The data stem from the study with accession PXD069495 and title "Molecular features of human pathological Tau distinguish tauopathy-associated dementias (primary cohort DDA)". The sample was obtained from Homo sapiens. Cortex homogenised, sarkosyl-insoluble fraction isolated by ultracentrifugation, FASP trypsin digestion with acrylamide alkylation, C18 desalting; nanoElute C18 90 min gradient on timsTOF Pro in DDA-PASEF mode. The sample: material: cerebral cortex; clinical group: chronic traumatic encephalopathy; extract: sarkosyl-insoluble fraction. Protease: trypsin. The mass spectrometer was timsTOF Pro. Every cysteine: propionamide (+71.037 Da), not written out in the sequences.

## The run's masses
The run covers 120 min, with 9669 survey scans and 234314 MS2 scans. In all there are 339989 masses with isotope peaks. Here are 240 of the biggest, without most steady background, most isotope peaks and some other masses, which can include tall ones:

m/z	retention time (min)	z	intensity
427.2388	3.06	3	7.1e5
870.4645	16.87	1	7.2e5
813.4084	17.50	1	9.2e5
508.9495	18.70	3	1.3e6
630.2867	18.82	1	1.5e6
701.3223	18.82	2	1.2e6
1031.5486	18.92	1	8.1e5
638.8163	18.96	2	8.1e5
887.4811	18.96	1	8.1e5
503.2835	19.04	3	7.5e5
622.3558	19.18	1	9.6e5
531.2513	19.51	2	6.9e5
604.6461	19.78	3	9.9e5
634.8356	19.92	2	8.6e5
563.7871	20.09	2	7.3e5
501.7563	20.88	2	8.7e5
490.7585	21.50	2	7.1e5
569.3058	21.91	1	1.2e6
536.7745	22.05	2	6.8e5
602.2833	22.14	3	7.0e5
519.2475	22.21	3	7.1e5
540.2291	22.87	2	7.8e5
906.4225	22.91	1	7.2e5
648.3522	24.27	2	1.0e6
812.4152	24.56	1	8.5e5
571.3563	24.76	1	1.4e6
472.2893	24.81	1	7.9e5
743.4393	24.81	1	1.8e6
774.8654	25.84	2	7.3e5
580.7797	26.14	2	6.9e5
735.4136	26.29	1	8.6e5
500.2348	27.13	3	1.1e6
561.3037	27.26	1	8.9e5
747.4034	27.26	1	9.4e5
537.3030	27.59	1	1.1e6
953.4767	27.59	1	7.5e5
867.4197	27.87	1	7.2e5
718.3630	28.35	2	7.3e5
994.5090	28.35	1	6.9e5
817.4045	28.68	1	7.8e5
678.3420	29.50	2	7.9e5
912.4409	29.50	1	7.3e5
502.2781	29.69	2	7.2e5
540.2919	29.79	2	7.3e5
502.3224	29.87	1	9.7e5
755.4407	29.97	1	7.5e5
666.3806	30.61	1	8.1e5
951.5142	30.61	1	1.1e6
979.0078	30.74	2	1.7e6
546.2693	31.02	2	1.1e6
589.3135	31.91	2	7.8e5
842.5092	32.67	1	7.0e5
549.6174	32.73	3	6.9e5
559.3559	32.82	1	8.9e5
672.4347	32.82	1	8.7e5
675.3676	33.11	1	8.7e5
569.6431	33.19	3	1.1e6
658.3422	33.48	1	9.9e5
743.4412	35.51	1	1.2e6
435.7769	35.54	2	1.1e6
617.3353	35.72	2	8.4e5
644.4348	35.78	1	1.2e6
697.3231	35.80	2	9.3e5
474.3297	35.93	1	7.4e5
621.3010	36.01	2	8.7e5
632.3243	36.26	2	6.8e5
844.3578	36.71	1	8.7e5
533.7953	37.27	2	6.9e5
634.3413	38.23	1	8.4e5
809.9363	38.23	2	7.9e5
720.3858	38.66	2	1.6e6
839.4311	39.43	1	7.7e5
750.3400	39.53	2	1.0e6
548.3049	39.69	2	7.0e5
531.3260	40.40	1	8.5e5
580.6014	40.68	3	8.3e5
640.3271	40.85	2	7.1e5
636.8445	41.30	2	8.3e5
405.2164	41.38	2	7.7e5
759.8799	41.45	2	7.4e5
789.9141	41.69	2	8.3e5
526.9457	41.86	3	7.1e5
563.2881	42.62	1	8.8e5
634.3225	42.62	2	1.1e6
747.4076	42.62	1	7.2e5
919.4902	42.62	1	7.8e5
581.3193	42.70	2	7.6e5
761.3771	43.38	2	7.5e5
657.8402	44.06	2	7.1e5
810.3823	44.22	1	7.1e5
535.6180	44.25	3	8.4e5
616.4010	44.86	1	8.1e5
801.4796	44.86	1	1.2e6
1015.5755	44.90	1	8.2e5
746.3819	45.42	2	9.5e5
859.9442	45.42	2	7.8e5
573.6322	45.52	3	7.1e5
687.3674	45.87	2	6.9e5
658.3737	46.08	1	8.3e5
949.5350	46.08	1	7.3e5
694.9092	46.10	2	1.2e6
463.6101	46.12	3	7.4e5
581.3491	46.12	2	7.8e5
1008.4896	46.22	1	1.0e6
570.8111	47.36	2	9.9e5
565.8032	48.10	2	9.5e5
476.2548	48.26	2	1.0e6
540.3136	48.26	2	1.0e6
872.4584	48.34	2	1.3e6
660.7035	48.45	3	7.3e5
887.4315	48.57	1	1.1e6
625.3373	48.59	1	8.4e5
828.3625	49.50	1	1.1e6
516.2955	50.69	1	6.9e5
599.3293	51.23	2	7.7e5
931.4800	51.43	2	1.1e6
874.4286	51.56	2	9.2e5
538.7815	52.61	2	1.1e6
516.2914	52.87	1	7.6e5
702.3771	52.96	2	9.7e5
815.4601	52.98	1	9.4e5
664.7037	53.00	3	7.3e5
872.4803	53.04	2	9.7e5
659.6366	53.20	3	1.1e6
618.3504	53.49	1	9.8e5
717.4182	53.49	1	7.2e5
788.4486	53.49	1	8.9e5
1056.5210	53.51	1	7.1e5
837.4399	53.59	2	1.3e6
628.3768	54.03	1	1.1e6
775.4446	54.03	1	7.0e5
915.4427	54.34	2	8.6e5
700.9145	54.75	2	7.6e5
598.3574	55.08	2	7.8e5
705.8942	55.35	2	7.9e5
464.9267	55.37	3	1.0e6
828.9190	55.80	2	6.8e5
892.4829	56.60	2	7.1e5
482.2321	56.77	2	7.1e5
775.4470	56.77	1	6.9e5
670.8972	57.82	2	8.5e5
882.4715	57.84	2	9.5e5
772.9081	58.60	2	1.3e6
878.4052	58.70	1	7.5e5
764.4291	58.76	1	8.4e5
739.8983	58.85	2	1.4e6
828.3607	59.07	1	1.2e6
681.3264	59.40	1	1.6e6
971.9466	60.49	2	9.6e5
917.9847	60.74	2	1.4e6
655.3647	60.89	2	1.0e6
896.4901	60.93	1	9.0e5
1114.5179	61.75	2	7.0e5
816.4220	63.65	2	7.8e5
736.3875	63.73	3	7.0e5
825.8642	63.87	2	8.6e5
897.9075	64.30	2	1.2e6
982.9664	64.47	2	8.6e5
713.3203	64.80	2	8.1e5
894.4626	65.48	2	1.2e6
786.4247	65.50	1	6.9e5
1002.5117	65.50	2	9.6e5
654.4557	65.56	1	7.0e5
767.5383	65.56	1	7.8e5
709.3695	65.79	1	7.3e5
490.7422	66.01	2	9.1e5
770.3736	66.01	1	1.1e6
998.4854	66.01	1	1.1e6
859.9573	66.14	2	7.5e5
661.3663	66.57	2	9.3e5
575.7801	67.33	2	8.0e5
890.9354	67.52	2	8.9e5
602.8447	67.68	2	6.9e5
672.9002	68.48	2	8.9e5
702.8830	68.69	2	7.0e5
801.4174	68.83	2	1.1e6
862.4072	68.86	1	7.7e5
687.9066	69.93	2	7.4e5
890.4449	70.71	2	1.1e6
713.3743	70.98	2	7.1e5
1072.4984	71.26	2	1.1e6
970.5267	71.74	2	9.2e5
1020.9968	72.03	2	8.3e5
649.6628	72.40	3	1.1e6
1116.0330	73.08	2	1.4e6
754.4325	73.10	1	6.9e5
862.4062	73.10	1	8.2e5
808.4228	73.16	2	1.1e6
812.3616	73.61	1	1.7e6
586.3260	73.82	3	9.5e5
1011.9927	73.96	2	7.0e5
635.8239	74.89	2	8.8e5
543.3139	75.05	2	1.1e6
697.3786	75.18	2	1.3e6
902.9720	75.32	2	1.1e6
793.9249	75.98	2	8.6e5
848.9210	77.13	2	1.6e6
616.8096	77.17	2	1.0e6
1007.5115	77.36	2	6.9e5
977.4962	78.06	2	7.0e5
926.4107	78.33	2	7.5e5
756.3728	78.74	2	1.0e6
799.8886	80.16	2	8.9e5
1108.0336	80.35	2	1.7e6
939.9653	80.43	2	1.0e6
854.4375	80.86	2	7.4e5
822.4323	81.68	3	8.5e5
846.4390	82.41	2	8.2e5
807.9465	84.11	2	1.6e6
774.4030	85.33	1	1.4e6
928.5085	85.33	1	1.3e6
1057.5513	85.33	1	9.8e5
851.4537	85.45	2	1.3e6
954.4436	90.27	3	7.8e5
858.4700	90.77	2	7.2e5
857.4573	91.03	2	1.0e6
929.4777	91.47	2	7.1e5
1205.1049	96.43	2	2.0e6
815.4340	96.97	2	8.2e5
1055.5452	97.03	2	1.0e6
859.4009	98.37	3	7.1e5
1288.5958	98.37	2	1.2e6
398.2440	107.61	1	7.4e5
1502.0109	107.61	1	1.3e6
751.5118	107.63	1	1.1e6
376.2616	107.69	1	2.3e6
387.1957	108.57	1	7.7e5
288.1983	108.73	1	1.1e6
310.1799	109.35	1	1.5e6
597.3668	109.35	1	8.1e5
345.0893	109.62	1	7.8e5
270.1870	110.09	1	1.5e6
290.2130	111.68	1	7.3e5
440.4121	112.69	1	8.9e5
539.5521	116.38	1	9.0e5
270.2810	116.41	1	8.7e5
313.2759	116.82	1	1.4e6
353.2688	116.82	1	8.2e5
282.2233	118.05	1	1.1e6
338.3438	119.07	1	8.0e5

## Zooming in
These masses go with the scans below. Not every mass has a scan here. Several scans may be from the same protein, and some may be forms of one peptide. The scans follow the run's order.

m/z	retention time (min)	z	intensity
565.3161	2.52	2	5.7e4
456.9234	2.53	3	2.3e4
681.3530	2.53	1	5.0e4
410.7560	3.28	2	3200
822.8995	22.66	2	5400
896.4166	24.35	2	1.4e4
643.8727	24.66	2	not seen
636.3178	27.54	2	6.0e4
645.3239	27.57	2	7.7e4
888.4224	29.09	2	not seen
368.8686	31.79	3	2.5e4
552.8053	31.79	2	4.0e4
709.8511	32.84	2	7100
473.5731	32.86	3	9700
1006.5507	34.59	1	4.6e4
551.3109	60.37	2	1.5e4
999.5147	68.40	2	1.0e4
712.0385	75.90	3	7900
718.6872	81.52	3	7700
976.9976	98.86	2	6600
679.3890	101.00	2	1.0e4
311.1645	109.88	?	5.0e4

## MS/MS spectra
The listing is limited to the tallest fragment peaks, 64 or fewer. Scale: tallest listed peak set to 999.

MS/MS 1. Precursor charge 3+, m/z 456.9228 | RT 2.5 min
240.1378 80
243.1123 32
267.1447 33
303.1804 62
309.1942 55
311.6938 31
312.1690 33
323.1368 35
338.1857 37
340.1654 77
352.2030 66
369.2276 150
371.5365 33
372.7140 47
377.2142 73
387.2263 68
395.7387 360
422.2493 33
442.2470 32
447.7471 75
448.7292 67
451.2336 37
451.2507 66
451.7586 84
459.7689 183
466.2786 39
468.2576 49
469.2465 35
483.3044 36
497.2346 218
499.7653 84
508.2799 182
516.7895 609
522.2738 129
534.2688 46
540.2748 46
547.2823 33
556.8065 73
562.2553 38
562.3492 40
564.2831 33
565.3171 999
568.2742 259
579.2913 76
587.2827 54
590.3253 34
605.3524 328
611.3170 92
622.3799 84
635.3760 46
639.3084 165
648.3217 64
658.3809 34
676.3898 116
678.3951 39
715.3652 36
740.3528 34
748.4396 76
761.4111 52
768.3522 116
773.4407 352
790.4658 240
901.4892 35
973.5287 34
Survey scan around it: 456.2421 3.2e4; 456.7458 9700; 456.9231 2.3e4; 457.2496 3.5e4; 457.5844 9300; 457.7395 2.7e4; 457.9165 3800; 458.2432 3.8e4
Rank 1: [Glu->pyro-Glu]-EKPNQPAPRPPR
Confidence: 55%
From: UBX domain-containing protein 6 (UBXN6, Q9BZV1), if the peptide is right
Annotation:
240.1378	b2
303.1804	y5-NH3++
309.1942	a3
311.6938	y5++
340.1654	int(PNQ)
352.2030	y3-NH3
369.2276	y3
377.2142	y10+++
387.2263	y7-NH3++
395.7387	y7++
422.2493	int(PAPR)
451.2336	b4
451.2507	p-NH3+++
459.7689	y8++
468.2576	int(KPNQ)
508.2799	y9-NH3++
516.7895	y9++
556.8065	y10-NH3++
565.3171	y10++
579.2913	b5
605.3524	y5-NH3
622.3799	y5
676.3898	y6-NH3
773.4407	y7-NH3
790.4658	y7

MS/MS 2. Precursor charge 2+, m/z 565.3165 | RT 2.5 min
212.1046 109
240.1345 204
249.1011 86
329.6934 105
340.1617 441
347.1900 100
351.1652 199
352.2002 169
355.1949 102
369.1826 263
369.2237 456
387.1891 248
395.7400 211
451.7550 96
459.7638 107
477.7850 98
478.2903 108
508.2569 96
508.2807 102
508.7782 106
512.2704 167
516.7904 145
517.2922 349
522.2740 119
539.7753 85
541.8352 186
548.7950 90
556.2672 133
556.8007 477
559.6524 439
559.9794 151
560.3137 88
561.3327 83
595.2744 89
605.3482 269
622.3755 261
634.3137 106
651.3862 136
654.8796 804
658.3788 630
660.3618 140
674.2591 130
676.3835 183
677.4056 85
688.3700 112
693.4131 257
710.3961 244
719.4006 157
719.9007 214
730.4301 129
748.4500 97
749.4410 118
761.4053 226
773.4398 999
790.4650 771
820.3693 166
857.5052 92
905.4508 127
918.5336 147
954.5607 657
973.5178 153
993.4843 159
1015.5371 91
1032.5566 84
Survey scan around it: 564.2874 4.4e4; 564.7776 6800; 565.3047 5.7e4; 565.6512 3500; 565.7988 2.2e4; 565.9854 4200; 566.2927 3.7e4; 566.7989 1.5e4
Rank 1: PNQPAPRPPR
Confidence: 99%
From: UBX domain-containing protein 6 (UBXN6, Q9BZV1)
Annotation:
212.1046	b2
340.1617	b3
352.2002	y3-NH3
369.2237	y3
395.7400	y7++
459.7638	y8++
508.2569	b5
508.2807	y9-NH3++
508.7782	y9-NH3++ M+1
516.7904	y9++
556.8007	p-NH3++
605.3482	y5-NH3
622.3755	y5
676.3835	y6-NH3
693.4131	y6
761.4053	b7
773.4398	y7-NH3
790.4650	y7
918.5336	y8
1015.5371	y9-NH3
1032.5566	y9

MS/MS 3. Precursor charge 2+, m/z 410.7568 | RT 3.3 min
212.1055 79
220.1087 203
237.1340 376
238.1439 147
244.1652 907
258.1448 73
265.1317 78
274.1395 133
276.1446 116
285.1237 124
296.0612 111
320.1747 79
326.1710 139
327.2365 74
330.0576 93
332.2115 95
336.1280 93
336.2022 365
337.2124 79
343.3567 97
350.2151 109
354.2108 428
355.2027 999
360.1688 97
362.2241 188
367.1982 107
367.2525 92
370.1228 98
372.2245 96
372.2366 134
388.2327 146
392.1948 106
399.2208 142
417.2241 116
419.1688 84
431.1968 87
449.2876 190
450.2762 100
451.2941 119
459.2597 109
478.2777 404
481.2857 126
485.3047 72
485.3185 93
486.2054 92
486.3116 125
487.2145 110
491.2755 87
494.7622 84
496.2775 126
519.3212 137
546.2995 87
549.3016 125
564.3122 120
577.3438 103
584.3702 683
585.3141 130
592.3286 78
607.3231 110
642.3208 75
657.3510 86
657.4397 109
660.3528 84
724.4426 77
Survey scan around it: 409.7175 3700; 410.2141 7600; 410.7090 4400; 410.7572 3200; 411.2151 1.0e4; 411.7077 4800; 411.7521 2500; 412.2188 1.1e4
Rank 1: VHVIQPK
Confidence: 95%
From: C-Jun-amino-terminal kinase-interacting protein 3 (MAPK8IP3, Q9UPT6)
Annotation:
237.1340	b2
244.1652	y2
336.2022	b3
350.2151	int(HVI)
354.2108	y3-H2O
355.2027	y3-NH3
372.2245	y3
449.2876	b4
478.2777	int(HVIQ)
485.3047	y4
577.3438	b5
584.3702	y5

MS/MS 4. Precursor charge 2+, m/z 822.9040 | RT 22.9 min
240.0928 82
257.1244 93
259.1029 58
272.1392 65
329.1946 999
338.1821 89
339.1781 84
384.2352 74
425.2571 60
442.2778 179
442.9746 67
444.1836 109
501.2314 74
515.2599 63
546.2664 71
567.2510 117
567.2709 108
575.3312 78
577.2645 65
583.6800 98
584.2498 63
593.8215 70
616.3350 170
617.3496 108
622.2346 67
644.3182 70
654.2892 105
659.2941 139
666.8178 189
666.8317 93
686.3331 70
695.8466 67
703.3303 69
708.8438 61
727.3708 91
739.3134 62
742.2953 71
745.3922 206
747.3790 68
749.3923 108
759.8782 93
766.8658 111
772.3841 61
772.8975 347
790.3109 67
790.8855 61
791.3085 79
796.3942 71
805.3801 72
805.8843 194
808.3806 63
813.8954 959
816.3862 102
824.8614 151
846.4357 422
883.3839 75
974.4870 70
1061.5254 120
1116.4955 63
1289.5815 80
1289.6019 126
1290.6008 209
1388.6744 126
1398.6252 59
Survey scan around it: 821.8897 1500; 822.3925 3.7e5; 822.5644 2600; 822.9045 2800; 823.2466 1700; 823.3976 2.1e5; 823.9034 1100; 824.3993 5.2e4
Rank 1: QQVGGNSQTESSLPGR
Confidence: 99%
From: C-Jun-amino-terminal kinase-interacting protein 3 (MAPK8IP3, Q9UPT6)
Annotation:
257.1244	b2
259.1029	int(GNS)
329.1946	y3
338.1821	b3-H2O
425.2571	y4-NH3
442.2778	y4
567.2510	b6-NH3
616.3350	y6
654.2892	b7-NH3
686.3331	y14-NH3++
727.3708	y7-H2O
745.3922	y7
813.8954	p-H2O++
846.4357	y8
883.3839	b9-NH3
974.4870	y9
1061.5254	y10
1116.4955	b11
1289.6019	y13
1388.6744	y14

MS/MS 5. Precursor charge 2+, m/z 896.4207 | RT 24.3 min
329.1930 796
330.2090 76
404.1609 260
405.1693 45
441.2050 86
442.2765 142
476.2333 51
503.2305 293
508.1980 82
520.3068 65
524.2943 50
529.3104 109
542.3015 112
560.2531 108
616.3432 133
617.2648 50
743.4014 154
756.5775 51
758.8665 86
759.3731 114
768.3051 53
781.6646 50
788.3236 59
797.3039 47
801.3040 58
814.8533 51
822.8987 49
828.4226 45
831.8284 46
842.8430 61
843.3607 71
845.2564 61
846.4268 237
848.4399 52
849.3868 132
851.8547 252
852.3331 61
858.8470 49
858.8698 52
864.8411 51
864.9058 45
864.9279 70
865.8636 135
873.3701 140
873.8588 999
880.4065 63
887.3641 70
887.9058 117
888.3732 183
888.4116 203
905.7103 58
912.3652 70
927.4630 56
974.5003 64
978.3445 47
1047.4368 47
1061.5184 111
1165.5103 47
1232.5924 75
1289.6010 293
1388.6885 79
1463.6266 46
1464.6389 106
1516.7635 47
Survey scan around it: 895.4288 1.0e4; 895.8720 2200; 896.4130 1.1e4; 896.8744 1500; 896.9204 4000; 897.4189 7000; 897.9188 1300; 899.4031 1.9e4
Against scan 4, the neutral mass is about 147.03 Da heavier. Shared peaks include that scan's y3, y4, y6, y8, y9, y10, y13 and y14. Shifted by that mass: that scan's b2 to 404.1609 (b3 here).
Rank 1: M[Oxidation]QQVGGNSQTESSLPGR
Confidence: 99%
From: C-Jun-amino-terminal kinase-interacting protein 3 (MAPK8IP3, Q9UPT6)
Annotation:
329.1930	y3
404.1609	b3
442.2765	y4
503.2305	b4
529.3104	y5
560.2531	b5
616.3432	y6
617.2648	b6
758.8665	y15++
759.3731	y15++ M+1
801.3040	b8-NH3
822.8987	y16++
828.4226	y8-H2O
846.4268	y8
887.9058	p-NH3++
888.4116	p-NH3++ M+1
974.5003	y9
1047.4368	b10
1061.5184	y10
1232.5924	y12
1289.6010	y13
1388.6885	y14
1463.6266	b14
1516.7635	y15

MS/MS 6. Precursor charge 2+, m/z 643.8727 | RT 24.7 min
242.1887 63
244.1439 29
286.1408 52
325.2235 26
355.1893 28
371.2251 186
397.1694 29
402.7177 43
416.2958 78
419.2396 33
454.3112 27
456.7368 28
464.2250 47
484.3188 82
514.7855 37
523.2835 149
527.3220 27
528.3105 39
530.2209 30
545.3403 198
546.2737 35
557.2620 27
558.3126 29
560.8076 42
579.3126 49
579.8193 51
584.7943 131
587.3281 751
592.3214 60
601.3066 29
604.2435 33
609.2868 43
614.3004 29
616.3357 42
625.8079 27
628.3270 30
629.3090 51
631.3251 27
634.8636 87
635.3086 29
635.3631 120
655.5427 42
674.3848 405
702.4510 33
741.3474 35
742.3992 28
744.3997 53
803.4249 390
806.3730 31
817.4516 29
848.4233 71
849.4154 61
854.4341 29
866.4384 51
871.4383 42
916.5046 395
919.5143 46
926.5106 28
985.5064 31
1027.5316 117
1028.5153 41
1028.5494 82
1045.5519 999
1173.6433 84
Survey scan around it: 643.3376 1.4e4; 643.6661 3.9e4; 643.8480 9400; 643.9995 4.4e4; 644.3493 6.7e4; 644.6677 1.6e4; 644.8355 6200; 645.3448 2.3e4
Rank 1: IKELEEELKR
Confidence: 99%
From: C-Jun-amino-terminal kinase-interacting protein 3 (MAPK8IP3, Q9UPT6)
Annotation:
242.1887	b2
371.2251	b3
416.2958	y3
484.3188	b4
523.2835	y8++
527.3220	y4-H2O
528.3105	y4-NH3
545.3403	y4
587.3281	y9++
634.8636	p-H2O++
635.3631	p-NH3++
674.3848	y5
742.3992	b6
803.4249	y6
871.4383	b7
916.5046	y7
1027.5316	y8-H2O
1028.5153	y8-NH3
1045.5519	y8
1173.6433	y9

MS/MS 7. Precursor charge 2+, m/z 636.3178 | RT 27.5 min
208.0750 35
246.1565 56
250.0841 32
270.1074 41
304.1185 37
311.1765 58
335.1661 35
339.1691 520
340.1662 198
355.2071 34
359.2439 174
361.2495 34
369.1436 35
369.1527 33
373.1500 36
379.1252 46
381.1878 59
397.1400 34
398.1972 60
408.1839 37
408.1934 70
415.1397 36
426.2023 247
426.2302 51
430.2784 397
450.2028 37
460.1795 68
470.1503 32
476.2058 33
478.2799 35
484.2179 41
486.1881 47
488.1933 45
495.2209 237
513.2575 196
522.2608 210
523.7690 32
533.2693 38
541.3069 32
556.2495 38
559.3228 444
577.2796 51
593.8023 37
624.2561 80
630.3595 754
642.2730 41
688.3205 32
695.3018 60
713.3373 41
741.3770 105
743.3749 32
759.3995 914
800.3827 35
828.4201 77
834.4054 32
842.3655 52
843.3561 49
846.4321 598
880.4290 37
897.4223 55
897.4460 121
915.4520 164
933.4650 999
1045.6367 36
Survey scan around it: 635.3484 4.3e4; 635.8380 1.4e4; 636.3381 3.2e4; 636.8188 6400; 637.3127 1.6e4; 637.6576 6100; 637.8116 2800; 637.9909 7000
Rank 1: [Glu->pyro-Glu]-EVQSSEAEALAR
Confidence: 70%
From: GTP-binding protein Di-Ras2 (DIRAS2, Q96HU8), if the peptide is right
Annotation:
246.1565	y2
311.1765	a3
339.1691	b3
359.2439	y3
408.1839	b4-H2O
426.2023	b4
430.2784	y4
495.2209	b5-H2O
522.2608	y10-H2O++
541.3069	y5-H2O
559.3228	y5
624.2561	b6-H2O
630.3595	y6
642.2730	b6
695.3018	b7-H2O
741.3770	y7-H2O
759.3995	y7
828.4201	y8-H2O
842.3655	b8
846.4321	y8
915.4520	y9-H2O
933.4650	y9

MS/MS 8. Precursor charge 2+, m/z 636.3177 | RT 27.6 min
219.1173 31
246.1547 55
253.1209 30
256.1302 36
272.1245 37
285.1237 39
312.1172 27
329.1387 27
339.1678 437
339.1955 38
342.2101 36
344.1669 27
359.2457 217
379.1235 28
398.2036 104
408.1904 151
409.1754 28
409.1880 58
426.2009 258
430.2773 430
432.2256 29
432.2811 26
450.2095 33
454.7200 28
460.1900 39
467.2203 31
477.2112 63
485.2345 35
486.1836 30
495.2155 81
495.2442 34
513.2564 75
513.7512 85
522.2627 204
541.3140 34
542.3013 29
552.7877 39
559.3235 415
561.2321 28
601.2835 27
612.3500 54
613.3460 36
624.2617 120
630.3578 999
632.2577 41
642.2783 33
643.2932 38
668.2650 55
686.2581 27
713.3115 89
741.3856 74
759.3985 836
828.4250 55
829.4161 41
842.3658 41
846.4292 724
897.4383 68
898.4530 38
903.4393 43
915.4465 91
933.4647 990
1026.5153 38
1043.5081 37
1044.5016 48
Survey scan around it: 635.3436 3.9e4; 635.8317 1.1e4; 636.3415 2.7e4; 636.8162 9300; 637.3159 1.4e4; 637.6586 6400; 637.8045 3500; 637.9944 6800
Rank 1: [Glu->pyro-Glu]-EVQSSEAEALAR
Confidence: 75%
From: GTP-binding protein Di-Ras2 (DIRAS2, Q96HU8), if the peptide is right
Annotation:
246.1547	y2
272.1245	int(AEA)
339.1678	b3
342.2101	y3-NH3
359.2457	y3
398.2036	a4
408.1904	b4-H2O
409.1754	b4-NH3
426.2009	b4
430.2773	y4
495.2155	b5-H2O
522.2627	y10-H2O++
541.3140	y5-H2O
542.3013	y5-NH3
559.3235	y5
612.3500	y6-H2O
624.2617	b6-H2O
630.3578	y6
642.2783	b6
713.3115	b7
741.3856	y7-H2O
759.3985	y7
828.4250	y8-H2O
829.4161	y8-NH3
842.3658	b8
846.4292	y8
915.4465	y9-H2O
933.4647	y9
1043.5081	y10-H2O
1044.5016	y10-NH3

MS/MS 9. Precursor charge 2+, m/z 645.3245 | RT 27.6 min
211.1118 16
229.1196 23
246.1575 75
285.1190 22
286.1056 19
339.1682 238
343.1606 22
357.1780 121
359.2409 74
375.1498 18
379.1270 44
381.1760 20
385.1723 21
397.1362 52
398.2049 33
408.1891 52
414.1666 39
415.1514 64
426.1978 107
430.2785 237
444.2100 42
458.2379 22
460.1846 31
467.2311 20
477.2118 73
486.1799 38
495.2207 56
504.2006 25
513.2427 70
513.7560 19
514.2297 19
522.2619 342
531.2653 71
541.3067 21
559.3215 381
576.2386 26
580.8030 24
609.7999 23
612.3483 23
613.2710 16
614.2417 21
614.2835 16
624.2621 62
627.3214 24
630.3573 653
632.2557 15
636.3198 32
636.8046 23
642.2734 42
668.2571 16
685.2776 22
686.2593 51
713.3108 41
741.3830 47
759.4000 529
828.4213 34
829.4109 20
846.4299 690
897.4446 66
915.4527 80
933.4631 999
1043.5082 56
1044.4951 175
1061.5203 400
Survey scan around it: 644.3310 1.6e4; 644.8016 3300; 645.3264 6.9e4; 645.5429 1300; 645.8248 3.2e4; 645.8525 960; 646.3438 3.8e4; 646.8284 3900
Rank 1: EVQSSEAEALAR
Confidence: 99%
From: GTP-binding protein Di-Ras2 (DIRAS2, Q96HU8)
Annotation:
211.1118	b2-H2O
229.1196	b2
246.1575	y2
339.1682	b3-H2O
357.1780	b3
359.2409	y3
375.1498	int(SSEA)
426.1978	b4-H2O
430.2785	y4
444.2100	b4
458.2379	y9-H2O++
467.2311	y9++
522.2619	y10-H2O++
531.2653	y10++
541.3067	y5-H2O
559.3215	y5
580.8030	y11++
612.3483	y6-H2O
630.3573	y6
636.3198	p-H2O++
636.8046	p-NH3++
642.2734	b6-H2O
713.3108	b7-H2O
741.3830	y7-H2O
759.4000	y7
828.4213	y8-H2O
829.4109	y8-NH3
846.4299	y8
915.4527	y9-H2O
933.4631	y9
1043.5082	y10-H2O
1044.4951	b10
1061.5203	y10

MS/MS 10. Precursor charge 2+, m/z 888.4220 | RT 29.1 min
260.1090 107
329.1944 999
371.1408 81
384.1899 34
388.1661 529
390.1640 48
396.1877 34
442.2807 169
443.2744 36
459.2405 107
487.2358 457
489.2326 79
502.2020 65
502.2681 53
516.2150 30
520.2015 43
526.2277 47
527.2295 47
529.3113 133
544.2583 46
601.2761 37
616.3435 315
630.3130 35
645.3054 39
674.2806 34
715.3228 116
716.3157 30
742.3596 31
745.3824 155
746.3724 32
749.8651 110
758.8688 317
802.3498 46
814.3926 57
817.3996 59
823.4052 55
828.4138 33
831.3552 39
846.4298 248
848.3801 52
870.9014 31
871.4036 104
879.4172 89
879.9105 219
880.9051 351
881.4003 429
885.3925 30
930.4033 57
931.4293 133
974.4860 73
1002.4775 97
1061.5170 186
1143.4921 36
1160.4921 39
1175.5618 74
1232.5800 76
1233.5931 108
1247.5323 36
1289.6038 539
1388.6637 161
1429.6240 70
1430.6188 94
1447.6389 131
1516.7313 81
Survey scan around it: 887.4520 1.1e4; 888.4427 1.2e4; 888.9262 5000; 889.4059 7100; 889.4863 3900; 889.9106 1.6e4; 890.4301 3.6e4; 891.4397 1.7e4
Relative to scan 5, the neutral mass is about 16.00 Da lighter. The peaks in common include scan 5's y8, y9, y10, y12, y13, y14, y15 and y15++. Moved by the same mass: scan 5's b3 to 388.1661, b4 to 487.2358, b5 to 544.2583, b6 to 601.2761, b14 to 1447.6389.
Rank 1: MQQVGGNSQTESSLPGR
Confidence: 99%
From: C-Jun-amino-terminal kinase-interacting protein 3 (MAPK8IP3, Q9UPT6)
Annotation:
260.1090	b2
329.1944	y3
371.1408	b3-NH3
388.1661	b3
442.2807	y4
459.2405	a4
487.2358	b4
527.2295	b5-NH3
529.3113	y5
544.2583	b5
601.2761	b6
616.3435	y6
645.3054	y13++
715.3228	b7
745.3824	y7
749.8651	y15-H2O++
758.8688	y15++
802.3498	b8
814.3926	y16-NH3++
828.4138	y8-H2O
846.4298	y8
879.4172	p-H2O++
879.9105	p-NH3++
930.4033	b9
974.4860	y9
1061.5170	y10
1143.4921	b11-NH3
1160.4921	b11
1175.5618	y11
1232.5800	y12
1233.5931	y12 M+1
1247.5323	b12
1289.6038	y13
1388.6637	y14
1429.6240	b14-H2O
1430.6188	b14-NH3
1447.6389	b14
1516.7313	y15

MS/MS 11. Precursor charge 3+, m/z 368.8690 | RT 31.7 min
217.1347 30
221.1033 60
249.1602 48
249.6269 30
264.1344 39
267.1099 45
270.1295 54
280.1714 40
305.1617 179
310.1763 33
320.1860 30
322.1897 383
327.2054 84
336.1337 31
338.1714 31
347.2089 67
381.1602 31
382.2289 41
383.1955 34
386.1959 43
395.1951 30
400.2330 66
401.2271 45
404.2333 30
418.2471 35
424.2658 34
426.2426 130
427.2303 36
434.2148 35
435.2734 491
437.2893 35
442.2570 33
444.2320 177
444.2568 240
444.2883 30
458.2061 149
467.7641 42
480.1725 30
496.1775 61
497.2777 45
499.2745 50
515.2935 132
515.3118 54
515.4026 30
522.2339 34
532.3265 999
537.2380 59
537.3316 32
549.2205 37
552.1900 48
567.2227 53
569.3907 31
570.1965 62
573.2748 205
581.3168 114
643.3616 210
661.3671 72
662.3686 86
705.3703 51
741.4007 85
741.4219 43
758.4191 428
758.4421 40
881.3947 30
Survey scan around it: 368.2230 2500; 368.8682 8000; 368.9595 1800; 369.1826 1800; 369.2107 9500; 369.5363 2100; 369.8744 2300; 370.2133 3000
Rank 1: MKSPETKQR
Confidence: 60%
From: Inactive histone-lysine N-methyltransferase 2E (KMT2E, Q8IZD2), if the peptide is right
Annotation:
444.2320	b4
515.2935	y4-NH3
532.3265	y4
573.2748	b5
643.3616	y5-H2O
661.3671	y5
741.4007	y6-NH3
758.4191	y6

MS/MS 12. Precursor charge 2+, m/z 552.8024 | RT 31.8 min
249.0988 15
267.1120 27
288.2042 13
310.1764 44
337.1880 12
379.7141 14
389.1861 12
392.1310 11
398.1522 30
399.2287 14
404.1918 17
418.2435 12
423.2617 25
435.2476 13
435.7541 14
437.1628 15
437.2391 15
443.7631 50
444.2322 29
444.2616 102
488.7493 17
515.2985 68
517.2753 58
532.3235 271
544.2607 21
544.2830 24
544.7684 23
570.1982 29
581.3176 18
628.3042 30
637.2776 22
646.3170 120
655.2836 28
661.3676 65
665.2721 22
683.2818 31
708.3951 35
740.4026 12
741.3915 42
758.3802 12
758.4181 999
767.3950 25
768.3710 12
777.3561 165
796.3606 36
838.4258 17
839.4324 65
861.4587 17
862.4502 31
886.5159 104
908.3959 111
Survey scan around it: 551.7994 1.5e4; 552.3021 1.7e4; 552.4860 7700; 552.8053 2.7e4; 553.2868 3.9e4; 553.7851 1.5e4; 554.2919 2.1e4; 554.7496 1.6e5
Rank 1: MSKPETKQR
Confidence: 60%
Runners-up: MKSPETKQR, probability 5%
Annotation, taking the likeliest candidate:
379.7141	y6++
435.2476	y7-NH3++
443.7631	y7++
444.2322	b4
515.2985	y4-NH3
532.3235	y4
544.2830	p-NH3++
661.3676	y5
741.3915	y6-NH3
758.4181	y6
886.5159	y7
Further peaks fit a co-eluting peptide: EHMGDILYK, 2+, precursor 553.28. Ions: b2 267.1120, y2 310.1764, b3 398.1522, y3 423.2617, b5 570.1982, b6 683.2818, y6 708.3951

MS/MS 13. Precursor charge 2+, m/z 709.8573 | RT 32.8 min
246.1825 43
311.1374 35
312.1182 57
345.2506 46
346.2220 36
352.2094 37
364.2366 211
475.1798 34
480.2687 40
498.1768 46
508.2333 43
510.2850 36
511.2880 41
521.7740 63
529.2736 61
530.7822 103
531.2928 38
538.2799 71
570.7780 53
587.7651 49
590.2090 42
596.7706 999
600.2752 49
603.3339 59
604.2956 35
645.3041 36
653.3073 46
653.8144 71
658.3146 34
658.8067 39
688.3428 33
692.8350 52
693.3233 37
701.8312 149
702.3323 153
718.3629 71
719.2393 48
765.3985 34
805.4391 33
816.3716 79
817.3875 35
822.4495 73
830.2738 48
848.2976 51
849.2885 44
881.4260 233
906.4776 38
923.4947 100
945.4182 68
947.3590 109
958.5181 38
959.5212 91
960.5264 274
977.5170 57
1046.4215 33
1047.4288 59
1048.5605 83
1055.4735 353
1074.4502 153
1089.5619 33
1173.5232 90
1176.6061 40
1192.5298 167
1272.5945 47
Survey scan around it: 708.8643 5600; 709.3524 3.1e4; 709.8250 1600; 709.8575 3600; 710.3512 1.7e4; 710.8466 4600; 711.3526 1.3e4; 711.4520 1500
Rank 1: LIHCYDEEVVK
Confidence: 99%
From: C-Jun-amino-terminal kinase-interacting protein 3 (MAPK8IP3, Q9UPT6)
Annotation:
246.1825	y2
345.2506	y3
346.2220	b3-H2O
364.2366	b3
475.1798	int(HCY)
510.2850	a4
538.2799	b4
587.7651	y9-H2O++
596.7706	y9++
603.3339	y5
653.3073	y10++
653.8144	y10++ M+1
718.3629	y6
816.3716	b6
881.4260	y7
945.4182	b7
1055.4735	y8
1074.4502	b8
1173.5232	b9
1192.5298	y9
1272.5945	b10

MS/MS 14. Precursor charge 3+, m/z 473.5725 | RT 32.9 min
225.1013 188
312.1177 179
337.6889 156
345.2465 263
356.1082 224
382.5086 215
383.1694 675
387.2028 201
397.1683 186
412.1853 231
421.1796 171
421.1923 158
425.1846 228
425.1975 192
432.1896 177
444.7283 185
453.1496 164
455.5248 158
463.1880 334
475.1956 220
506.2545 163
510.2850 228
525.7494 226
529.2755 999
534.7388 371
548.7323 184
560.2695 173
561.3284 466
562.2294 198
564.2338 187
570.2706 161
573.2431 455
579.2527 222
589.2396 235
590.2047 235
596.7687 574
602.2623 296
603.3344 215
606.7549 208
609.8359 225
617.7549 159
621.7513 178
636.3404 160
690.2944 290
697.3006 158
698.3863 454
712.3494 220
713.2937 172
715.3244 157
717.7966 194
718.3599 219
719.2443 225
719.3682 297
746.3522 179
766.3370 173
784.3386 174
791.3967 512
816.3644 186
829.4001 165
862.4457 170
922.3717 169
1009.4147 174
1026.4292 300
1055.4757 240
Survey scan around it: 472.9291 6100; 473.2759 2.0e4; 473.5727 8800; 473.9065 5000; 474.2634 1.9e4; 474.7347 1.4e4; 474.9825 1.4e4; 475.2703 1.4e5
Same neutral mass as scan 13, in a different charge state and at about the same time. Recurring here: that scan's b6, y3, y5, y6, y8 and y9++.
Rank 1: LIHCYDEEVVK
Confidence: 90%
From: C-Jun-amino-terminal kinase-interacting protein 3 (MAPK8IP3, Q9UPT6)
Annotation:
345.2465	y3
596.7687	y9++
603.3344	y5
718.3599	y6
816.3644	b6
1055.4757	y8

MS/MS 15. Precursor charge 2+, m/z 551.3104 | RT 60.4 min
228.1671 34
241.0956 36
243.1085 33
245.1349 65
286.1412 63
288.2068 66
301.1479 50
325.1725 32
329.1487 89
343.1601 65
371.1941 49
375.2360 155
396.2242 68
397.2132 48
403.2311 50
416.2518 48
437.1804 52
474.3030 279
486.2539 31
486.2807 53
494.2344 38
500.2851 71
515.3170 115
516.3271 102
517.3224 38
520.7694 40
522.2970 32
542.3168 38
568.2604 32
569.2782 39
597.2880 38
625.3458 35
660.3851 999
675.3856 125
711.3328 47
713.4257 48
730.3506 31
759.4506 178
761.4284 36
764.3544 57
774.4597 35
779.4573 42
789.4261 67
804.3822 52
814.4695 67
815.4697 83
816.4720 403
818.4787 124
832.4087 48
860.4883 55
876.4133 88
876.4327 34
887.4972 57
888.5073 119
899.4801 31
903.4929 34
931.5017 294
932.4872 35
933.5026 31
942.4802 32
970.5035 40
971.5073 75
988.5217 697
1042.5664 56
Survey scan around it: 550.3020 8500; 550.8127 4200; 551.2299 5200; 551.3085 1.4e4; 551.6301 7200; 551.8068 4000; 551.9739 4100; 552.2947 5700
Rank 1: IGDGVWVSIR
Confidence: 99%
From: C-Jun-amino-terminal kinase-interacting protein 3 (MAPK8IP3, Q9UPT6)
Annotation:
286.1412	b3
288.2068	y2
329.1487	int(GDGV)
343.1601	b4
375.2360	y3
474.3030	y4
486.2539	y9-NH3++
660.3851	y5
759.4506	y6
816.4720	y7
931.5017	y8
970.5035	y9-H2O
971.5073	y9-NH3
988.5217	y9

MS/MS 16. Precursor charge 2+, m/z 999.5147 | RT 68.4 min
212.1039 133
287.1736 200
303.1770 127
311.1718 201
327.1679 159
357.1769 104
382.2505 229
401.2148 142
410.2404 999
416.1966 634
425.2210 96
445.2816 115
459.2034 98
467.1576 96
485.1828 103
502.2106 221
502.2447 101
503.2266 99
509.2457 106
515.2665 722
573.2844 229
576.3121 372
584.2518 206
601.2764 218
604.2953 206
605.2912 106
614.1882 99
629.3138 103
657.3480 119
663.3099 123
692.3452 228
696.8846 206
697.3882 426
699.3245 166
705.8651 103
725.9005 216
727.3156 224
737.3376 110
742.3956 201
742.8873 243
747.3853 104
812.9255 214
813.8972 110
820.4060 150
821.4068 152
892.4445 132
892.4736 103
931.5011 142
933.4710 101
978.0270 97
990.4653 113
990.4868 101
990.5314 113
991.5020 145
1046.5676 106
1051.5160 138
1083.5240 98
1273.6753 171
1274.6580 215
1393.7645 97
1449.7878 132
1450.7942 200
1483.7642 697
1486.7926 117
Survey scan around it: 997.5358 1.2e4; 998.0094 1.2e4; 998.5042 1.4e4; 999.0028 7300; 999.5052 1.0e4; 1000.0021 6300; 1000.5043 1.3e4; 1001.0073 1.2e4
Rank 1: LQCVPNPELLQTEDSLK
Confidence: 90%
From: Protein VAC14 homolog (VAC14, Q08AM6)
Annotation:
311.1718	int(VPN)
416.1966	b3
515.2665	b4
573.2844	y5-H2O
692.3452	y6
742.3956	y13++
820.4060	y7
821.4068	y7 M+1
1046.5676	y9
1483.7642	y13

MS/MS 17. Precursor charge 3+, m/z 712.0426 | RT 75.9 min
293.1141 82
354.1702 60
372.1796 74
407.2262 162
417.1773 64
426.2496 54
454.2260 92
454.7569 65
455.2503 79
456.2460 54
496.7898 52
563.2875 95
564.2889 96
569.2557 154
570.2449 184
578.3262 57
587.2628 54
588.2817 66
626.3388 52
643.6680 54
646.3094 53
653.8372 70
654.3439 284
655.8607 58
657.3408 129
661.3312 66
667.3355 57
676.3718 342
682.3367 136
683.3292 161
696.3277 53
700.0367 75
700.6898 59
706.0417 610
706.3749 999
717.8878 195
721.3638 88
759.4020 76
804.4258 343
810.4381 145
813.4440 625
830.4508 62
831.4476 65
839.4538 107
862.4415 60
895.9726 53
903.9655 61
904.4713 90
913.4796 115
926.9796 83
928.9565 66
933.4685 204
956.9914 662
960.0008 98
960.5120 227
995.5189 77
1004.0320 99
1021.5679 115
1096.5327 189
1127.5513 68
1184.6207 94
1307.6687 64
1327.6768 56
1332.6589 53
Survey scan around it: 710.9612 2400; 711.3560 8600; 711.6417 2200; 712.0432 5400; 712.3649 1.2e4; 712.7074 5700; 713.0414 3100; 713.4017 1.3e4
Rank 1: QSLEELKPIYEQICEIK
Confidence: 99%
From: GTP-binding protein Di-Ras2 (DIRAS2, Q96HU8)
Annotation:
293.1141	int(YE)
417.1773	int(ICE)
563.2875	y4
569.2557	b5-H2O
570.2449	b5-NH3
587.2628	b5
653.8372	y10++
657.3408	b11-NH3++
676.3718	y5
682.3367	b6-H2O
683.3292	b6-NH3
706.0417	p-H2O+++
706.3749	p-NH3+++
717.8878	y11++
721.3638	b12-NH3++
804.4258	y6
810.4381	b7-H2O
830.4508	y13-NH3++
928.9565	b15-H2O++
933.4685	y7
960.0008	y15++
1021.5679	b9-NH3
1096.5327	y8
1184.6207	b10-NH3

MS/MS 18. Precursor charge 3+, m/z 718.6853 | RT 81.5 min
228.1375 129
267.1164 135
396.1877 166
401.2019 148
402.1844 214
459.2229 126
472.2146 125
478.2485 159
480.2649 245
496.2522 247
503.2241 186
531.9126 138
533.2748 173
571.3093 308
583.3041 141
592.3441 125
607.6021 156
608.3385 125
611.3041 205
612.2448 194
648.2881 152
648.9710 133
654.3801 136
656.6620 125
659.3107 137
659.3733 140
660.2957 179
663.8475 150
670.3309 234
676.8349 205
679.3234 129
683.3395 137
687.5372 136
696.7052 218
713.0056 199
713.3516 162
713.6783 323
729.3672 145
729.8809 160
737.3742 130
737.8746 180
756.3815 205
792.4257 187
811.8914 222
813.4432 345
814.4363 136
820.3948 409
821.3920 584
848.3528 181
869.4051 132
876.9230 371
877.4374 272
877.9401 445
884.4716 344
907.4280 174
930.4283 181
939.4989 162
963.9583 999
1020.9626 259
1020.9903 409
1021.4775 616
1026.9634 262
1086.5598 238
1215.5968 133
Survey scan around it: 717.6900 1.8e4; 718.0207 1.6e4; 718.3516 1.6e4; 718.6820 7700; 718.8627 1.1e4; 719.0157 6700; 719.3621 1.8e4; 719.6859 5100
Rank 1: INCLEGTHEFFEAIGFQK
Confidence: 99%
From: UBX domain-containing protein 6 (UBXN6, Q9BZV1)
Annotation:
228.1375	b2
401.2019	int(LEGT)
402.1844	b3
592.3441	y5
676.8349	y11++
713.0056	p-NH3+++
792.4257	y7
811.8914	y14-NH3++
820.3948	y14++
876.9230	y15++
939.4989	y8
963.9583	y16++
1020.9903	y17++
1086.5598	y9
1215.5968	y10

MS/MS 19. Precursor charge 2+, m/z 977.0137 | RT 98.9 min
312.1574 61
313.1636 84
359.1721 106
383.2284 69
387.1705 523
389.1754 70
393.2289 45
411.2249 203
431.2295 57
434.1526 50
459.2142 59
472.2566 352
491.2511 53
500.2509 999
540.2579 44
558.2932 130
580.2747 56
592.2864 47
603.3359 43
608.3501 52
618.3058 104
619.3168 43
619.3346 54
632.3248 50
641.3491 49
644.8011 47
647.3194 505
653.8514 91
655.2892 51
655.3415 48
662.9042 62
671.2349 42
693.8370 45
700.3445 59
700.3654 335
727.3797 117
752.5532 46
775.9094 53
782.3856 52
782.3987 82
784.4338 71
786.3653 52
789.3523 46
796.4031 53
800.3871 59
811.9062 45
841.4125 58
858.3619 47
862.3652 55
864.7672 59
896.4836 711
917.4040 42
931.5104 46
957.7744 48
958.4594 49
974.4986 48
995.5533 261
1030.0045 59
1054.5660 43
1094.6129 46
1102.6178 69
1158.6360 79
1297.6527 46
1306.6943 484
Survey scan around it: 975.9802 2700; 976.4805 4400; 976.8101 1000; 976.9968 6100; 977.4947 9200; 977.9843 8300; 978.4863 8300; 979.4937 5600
Rank 1: [Gln->pyro-Glu]-QQFIFPDVVPVPETPTR
Confidence: 90%
From: Kinase suppressor of Ras 2 (KSR2, Q6VAB6)
Annotation:
312.1574	int(PDV)
359.1721	a3
387.1705	b3
411.2249	int(PDVV)
472.2566	a4
500.2509	b4
647.3194	b5
653.8514	y12++
700.3654	y6
727.3797	y13++
782.3987	y7-NH3
896.4836	y8
958.4594	b8
995.5533	y9
1094.6129	y10
1306.6943	y12

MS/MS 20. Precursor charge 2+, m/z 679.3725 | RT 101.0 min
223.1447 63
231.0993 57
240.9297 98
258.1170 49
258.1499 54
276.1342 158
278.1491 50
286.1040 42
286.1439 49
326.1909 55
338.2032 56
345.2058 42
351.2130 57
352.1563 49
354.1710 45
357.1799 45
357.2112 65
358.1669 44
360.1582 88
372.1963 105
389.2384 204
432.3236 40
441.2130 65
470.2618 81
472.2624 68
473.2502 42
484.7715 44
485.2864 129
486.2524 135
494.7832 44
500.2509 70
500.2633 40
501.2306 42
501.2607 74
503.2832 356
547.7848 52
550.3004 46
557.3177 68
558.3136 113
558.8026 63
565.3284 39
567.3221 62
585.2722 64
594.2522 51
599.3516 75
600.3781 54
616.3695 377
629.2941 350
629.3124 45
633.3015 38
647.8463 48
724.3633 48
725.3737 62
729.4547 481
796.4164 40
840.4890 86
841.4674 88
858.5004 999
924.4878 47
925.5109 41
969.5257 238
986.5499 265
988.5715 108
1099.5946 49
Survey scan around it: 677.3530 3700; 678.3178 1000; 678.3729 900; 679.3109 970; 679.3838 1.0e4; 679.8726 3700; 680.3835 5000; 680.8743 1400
Rank 1: [Glu->pyro-Glu]-ELFQELLNLEK
Confidence: 75%
From: GTP-binding protein Di-Ras2 (DIRAS2, Q96HU8), if the peptide is right
Annotation:
258.1499	y2-H2O
276.1342	int(FQ)
357.1799	int(NLE)
372.1963	b3
389.2384	y3
470.2618	int(ELLN)
484.7715	y8-H2O++
486.2524	y4-NH3
500.2509	b4
503.2832	y4
558.3136	y9-H2O++
558.8026	y9-NH3++
567.3221	y9++
599.3516	y5-NH3
616.3695	y5
629.2941	b5
724.3633	b6-H2O
729.4547	y6
840.4890	y7-H2O
841.4674	y7-NH3
858.5004	y7
969.5257	y8-NH3
986.5499	y8

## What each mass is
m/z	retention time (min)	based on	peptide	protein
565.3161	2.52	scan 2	PNQPAPRPPR	UBXN6
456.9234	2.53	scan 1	[Glu->pyro-Glu]-EKPNQPAPRPPR (uncertain)	UBXN6, if the peptide is right
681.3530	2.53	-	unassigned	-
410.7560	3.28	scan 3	VHVIQPK	MAPK8IP3
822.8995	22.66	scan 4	QQVGGNSQTESSLPGR	MAPK8IP3
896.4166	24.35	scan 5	M[Oxidation]QQVGGNSQTESSLPGR	MAPK8IP3
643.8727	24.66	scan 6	IKELEEELKR	MAPK8IP3
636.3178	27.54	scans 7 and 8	[Glu->pyro-Glu]-EVQSSEAEALAR (uncertain)	DIRAS2, if the peptide is right
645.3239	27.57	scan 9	EVQSSEAEALAR	DIRAS2
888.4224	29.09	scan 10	MQQVGGNSQTESSLPGR	MAPK8IP3
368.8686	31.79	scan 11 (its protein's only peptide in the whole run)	MKSPETKQR (uncertain)	KMT2E, if the peptide is right (rests on one peptide)
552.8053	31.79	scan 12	MSKPETKQR (uncertain)	-
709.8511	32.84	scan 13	LIHCYDEEVVK	MAPK8IP3
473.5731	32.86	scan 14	LIHCYDEEVVK	MAPK8IP3
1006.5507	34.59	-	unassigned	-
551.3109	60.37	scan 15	IGDGVWVSIR	MAPK8IP3
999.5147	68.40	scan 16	LQCVPNPELLQTEDSLK	VAC14
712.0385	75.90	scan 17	QSLEELKPIYEQICEIK	DIRAS2
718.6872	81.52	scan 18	INCLEGTHEFFEAIGFQK	UBXN6
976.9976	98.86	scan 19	[Gln->pyro-Glu]-QQFIFPDVVPVPETPTR	KSR2
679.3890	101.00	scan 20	[Glu->pyro-Glu]-ELFQELLNLEK (uncertain)	DIRAS2, if the peptide is right
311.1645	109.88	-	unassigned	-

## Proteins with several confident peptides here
- Scans 2 and 18: 2 peptides of UBX domain-containing protein 6 (UBXN6, Q9BZV1). These scans cover residues 36-45 and 208-225 of its 441 residues. Scan 1 may belong here too.
- Scans 3, 4, 5, 6, 10, 13, 14 and 15: 6 peptides of C-Jun-amino-terminal kinase-interacting protein 3 (MAPK8IP3, Q9UPT6). These scans cover residues 43-53, 184-200, 476-485, 1067-1073 and 1097-1106 of its 1336 residues.
- Scans 9 and 17: 2 peptides of GTP-binding protein Di-Ras2 (DIRAS2, Q96HU8). These scans cover residues 92-108 and 130-141 of its 199 residues. Scans 7, 8 and 20 may belong here too.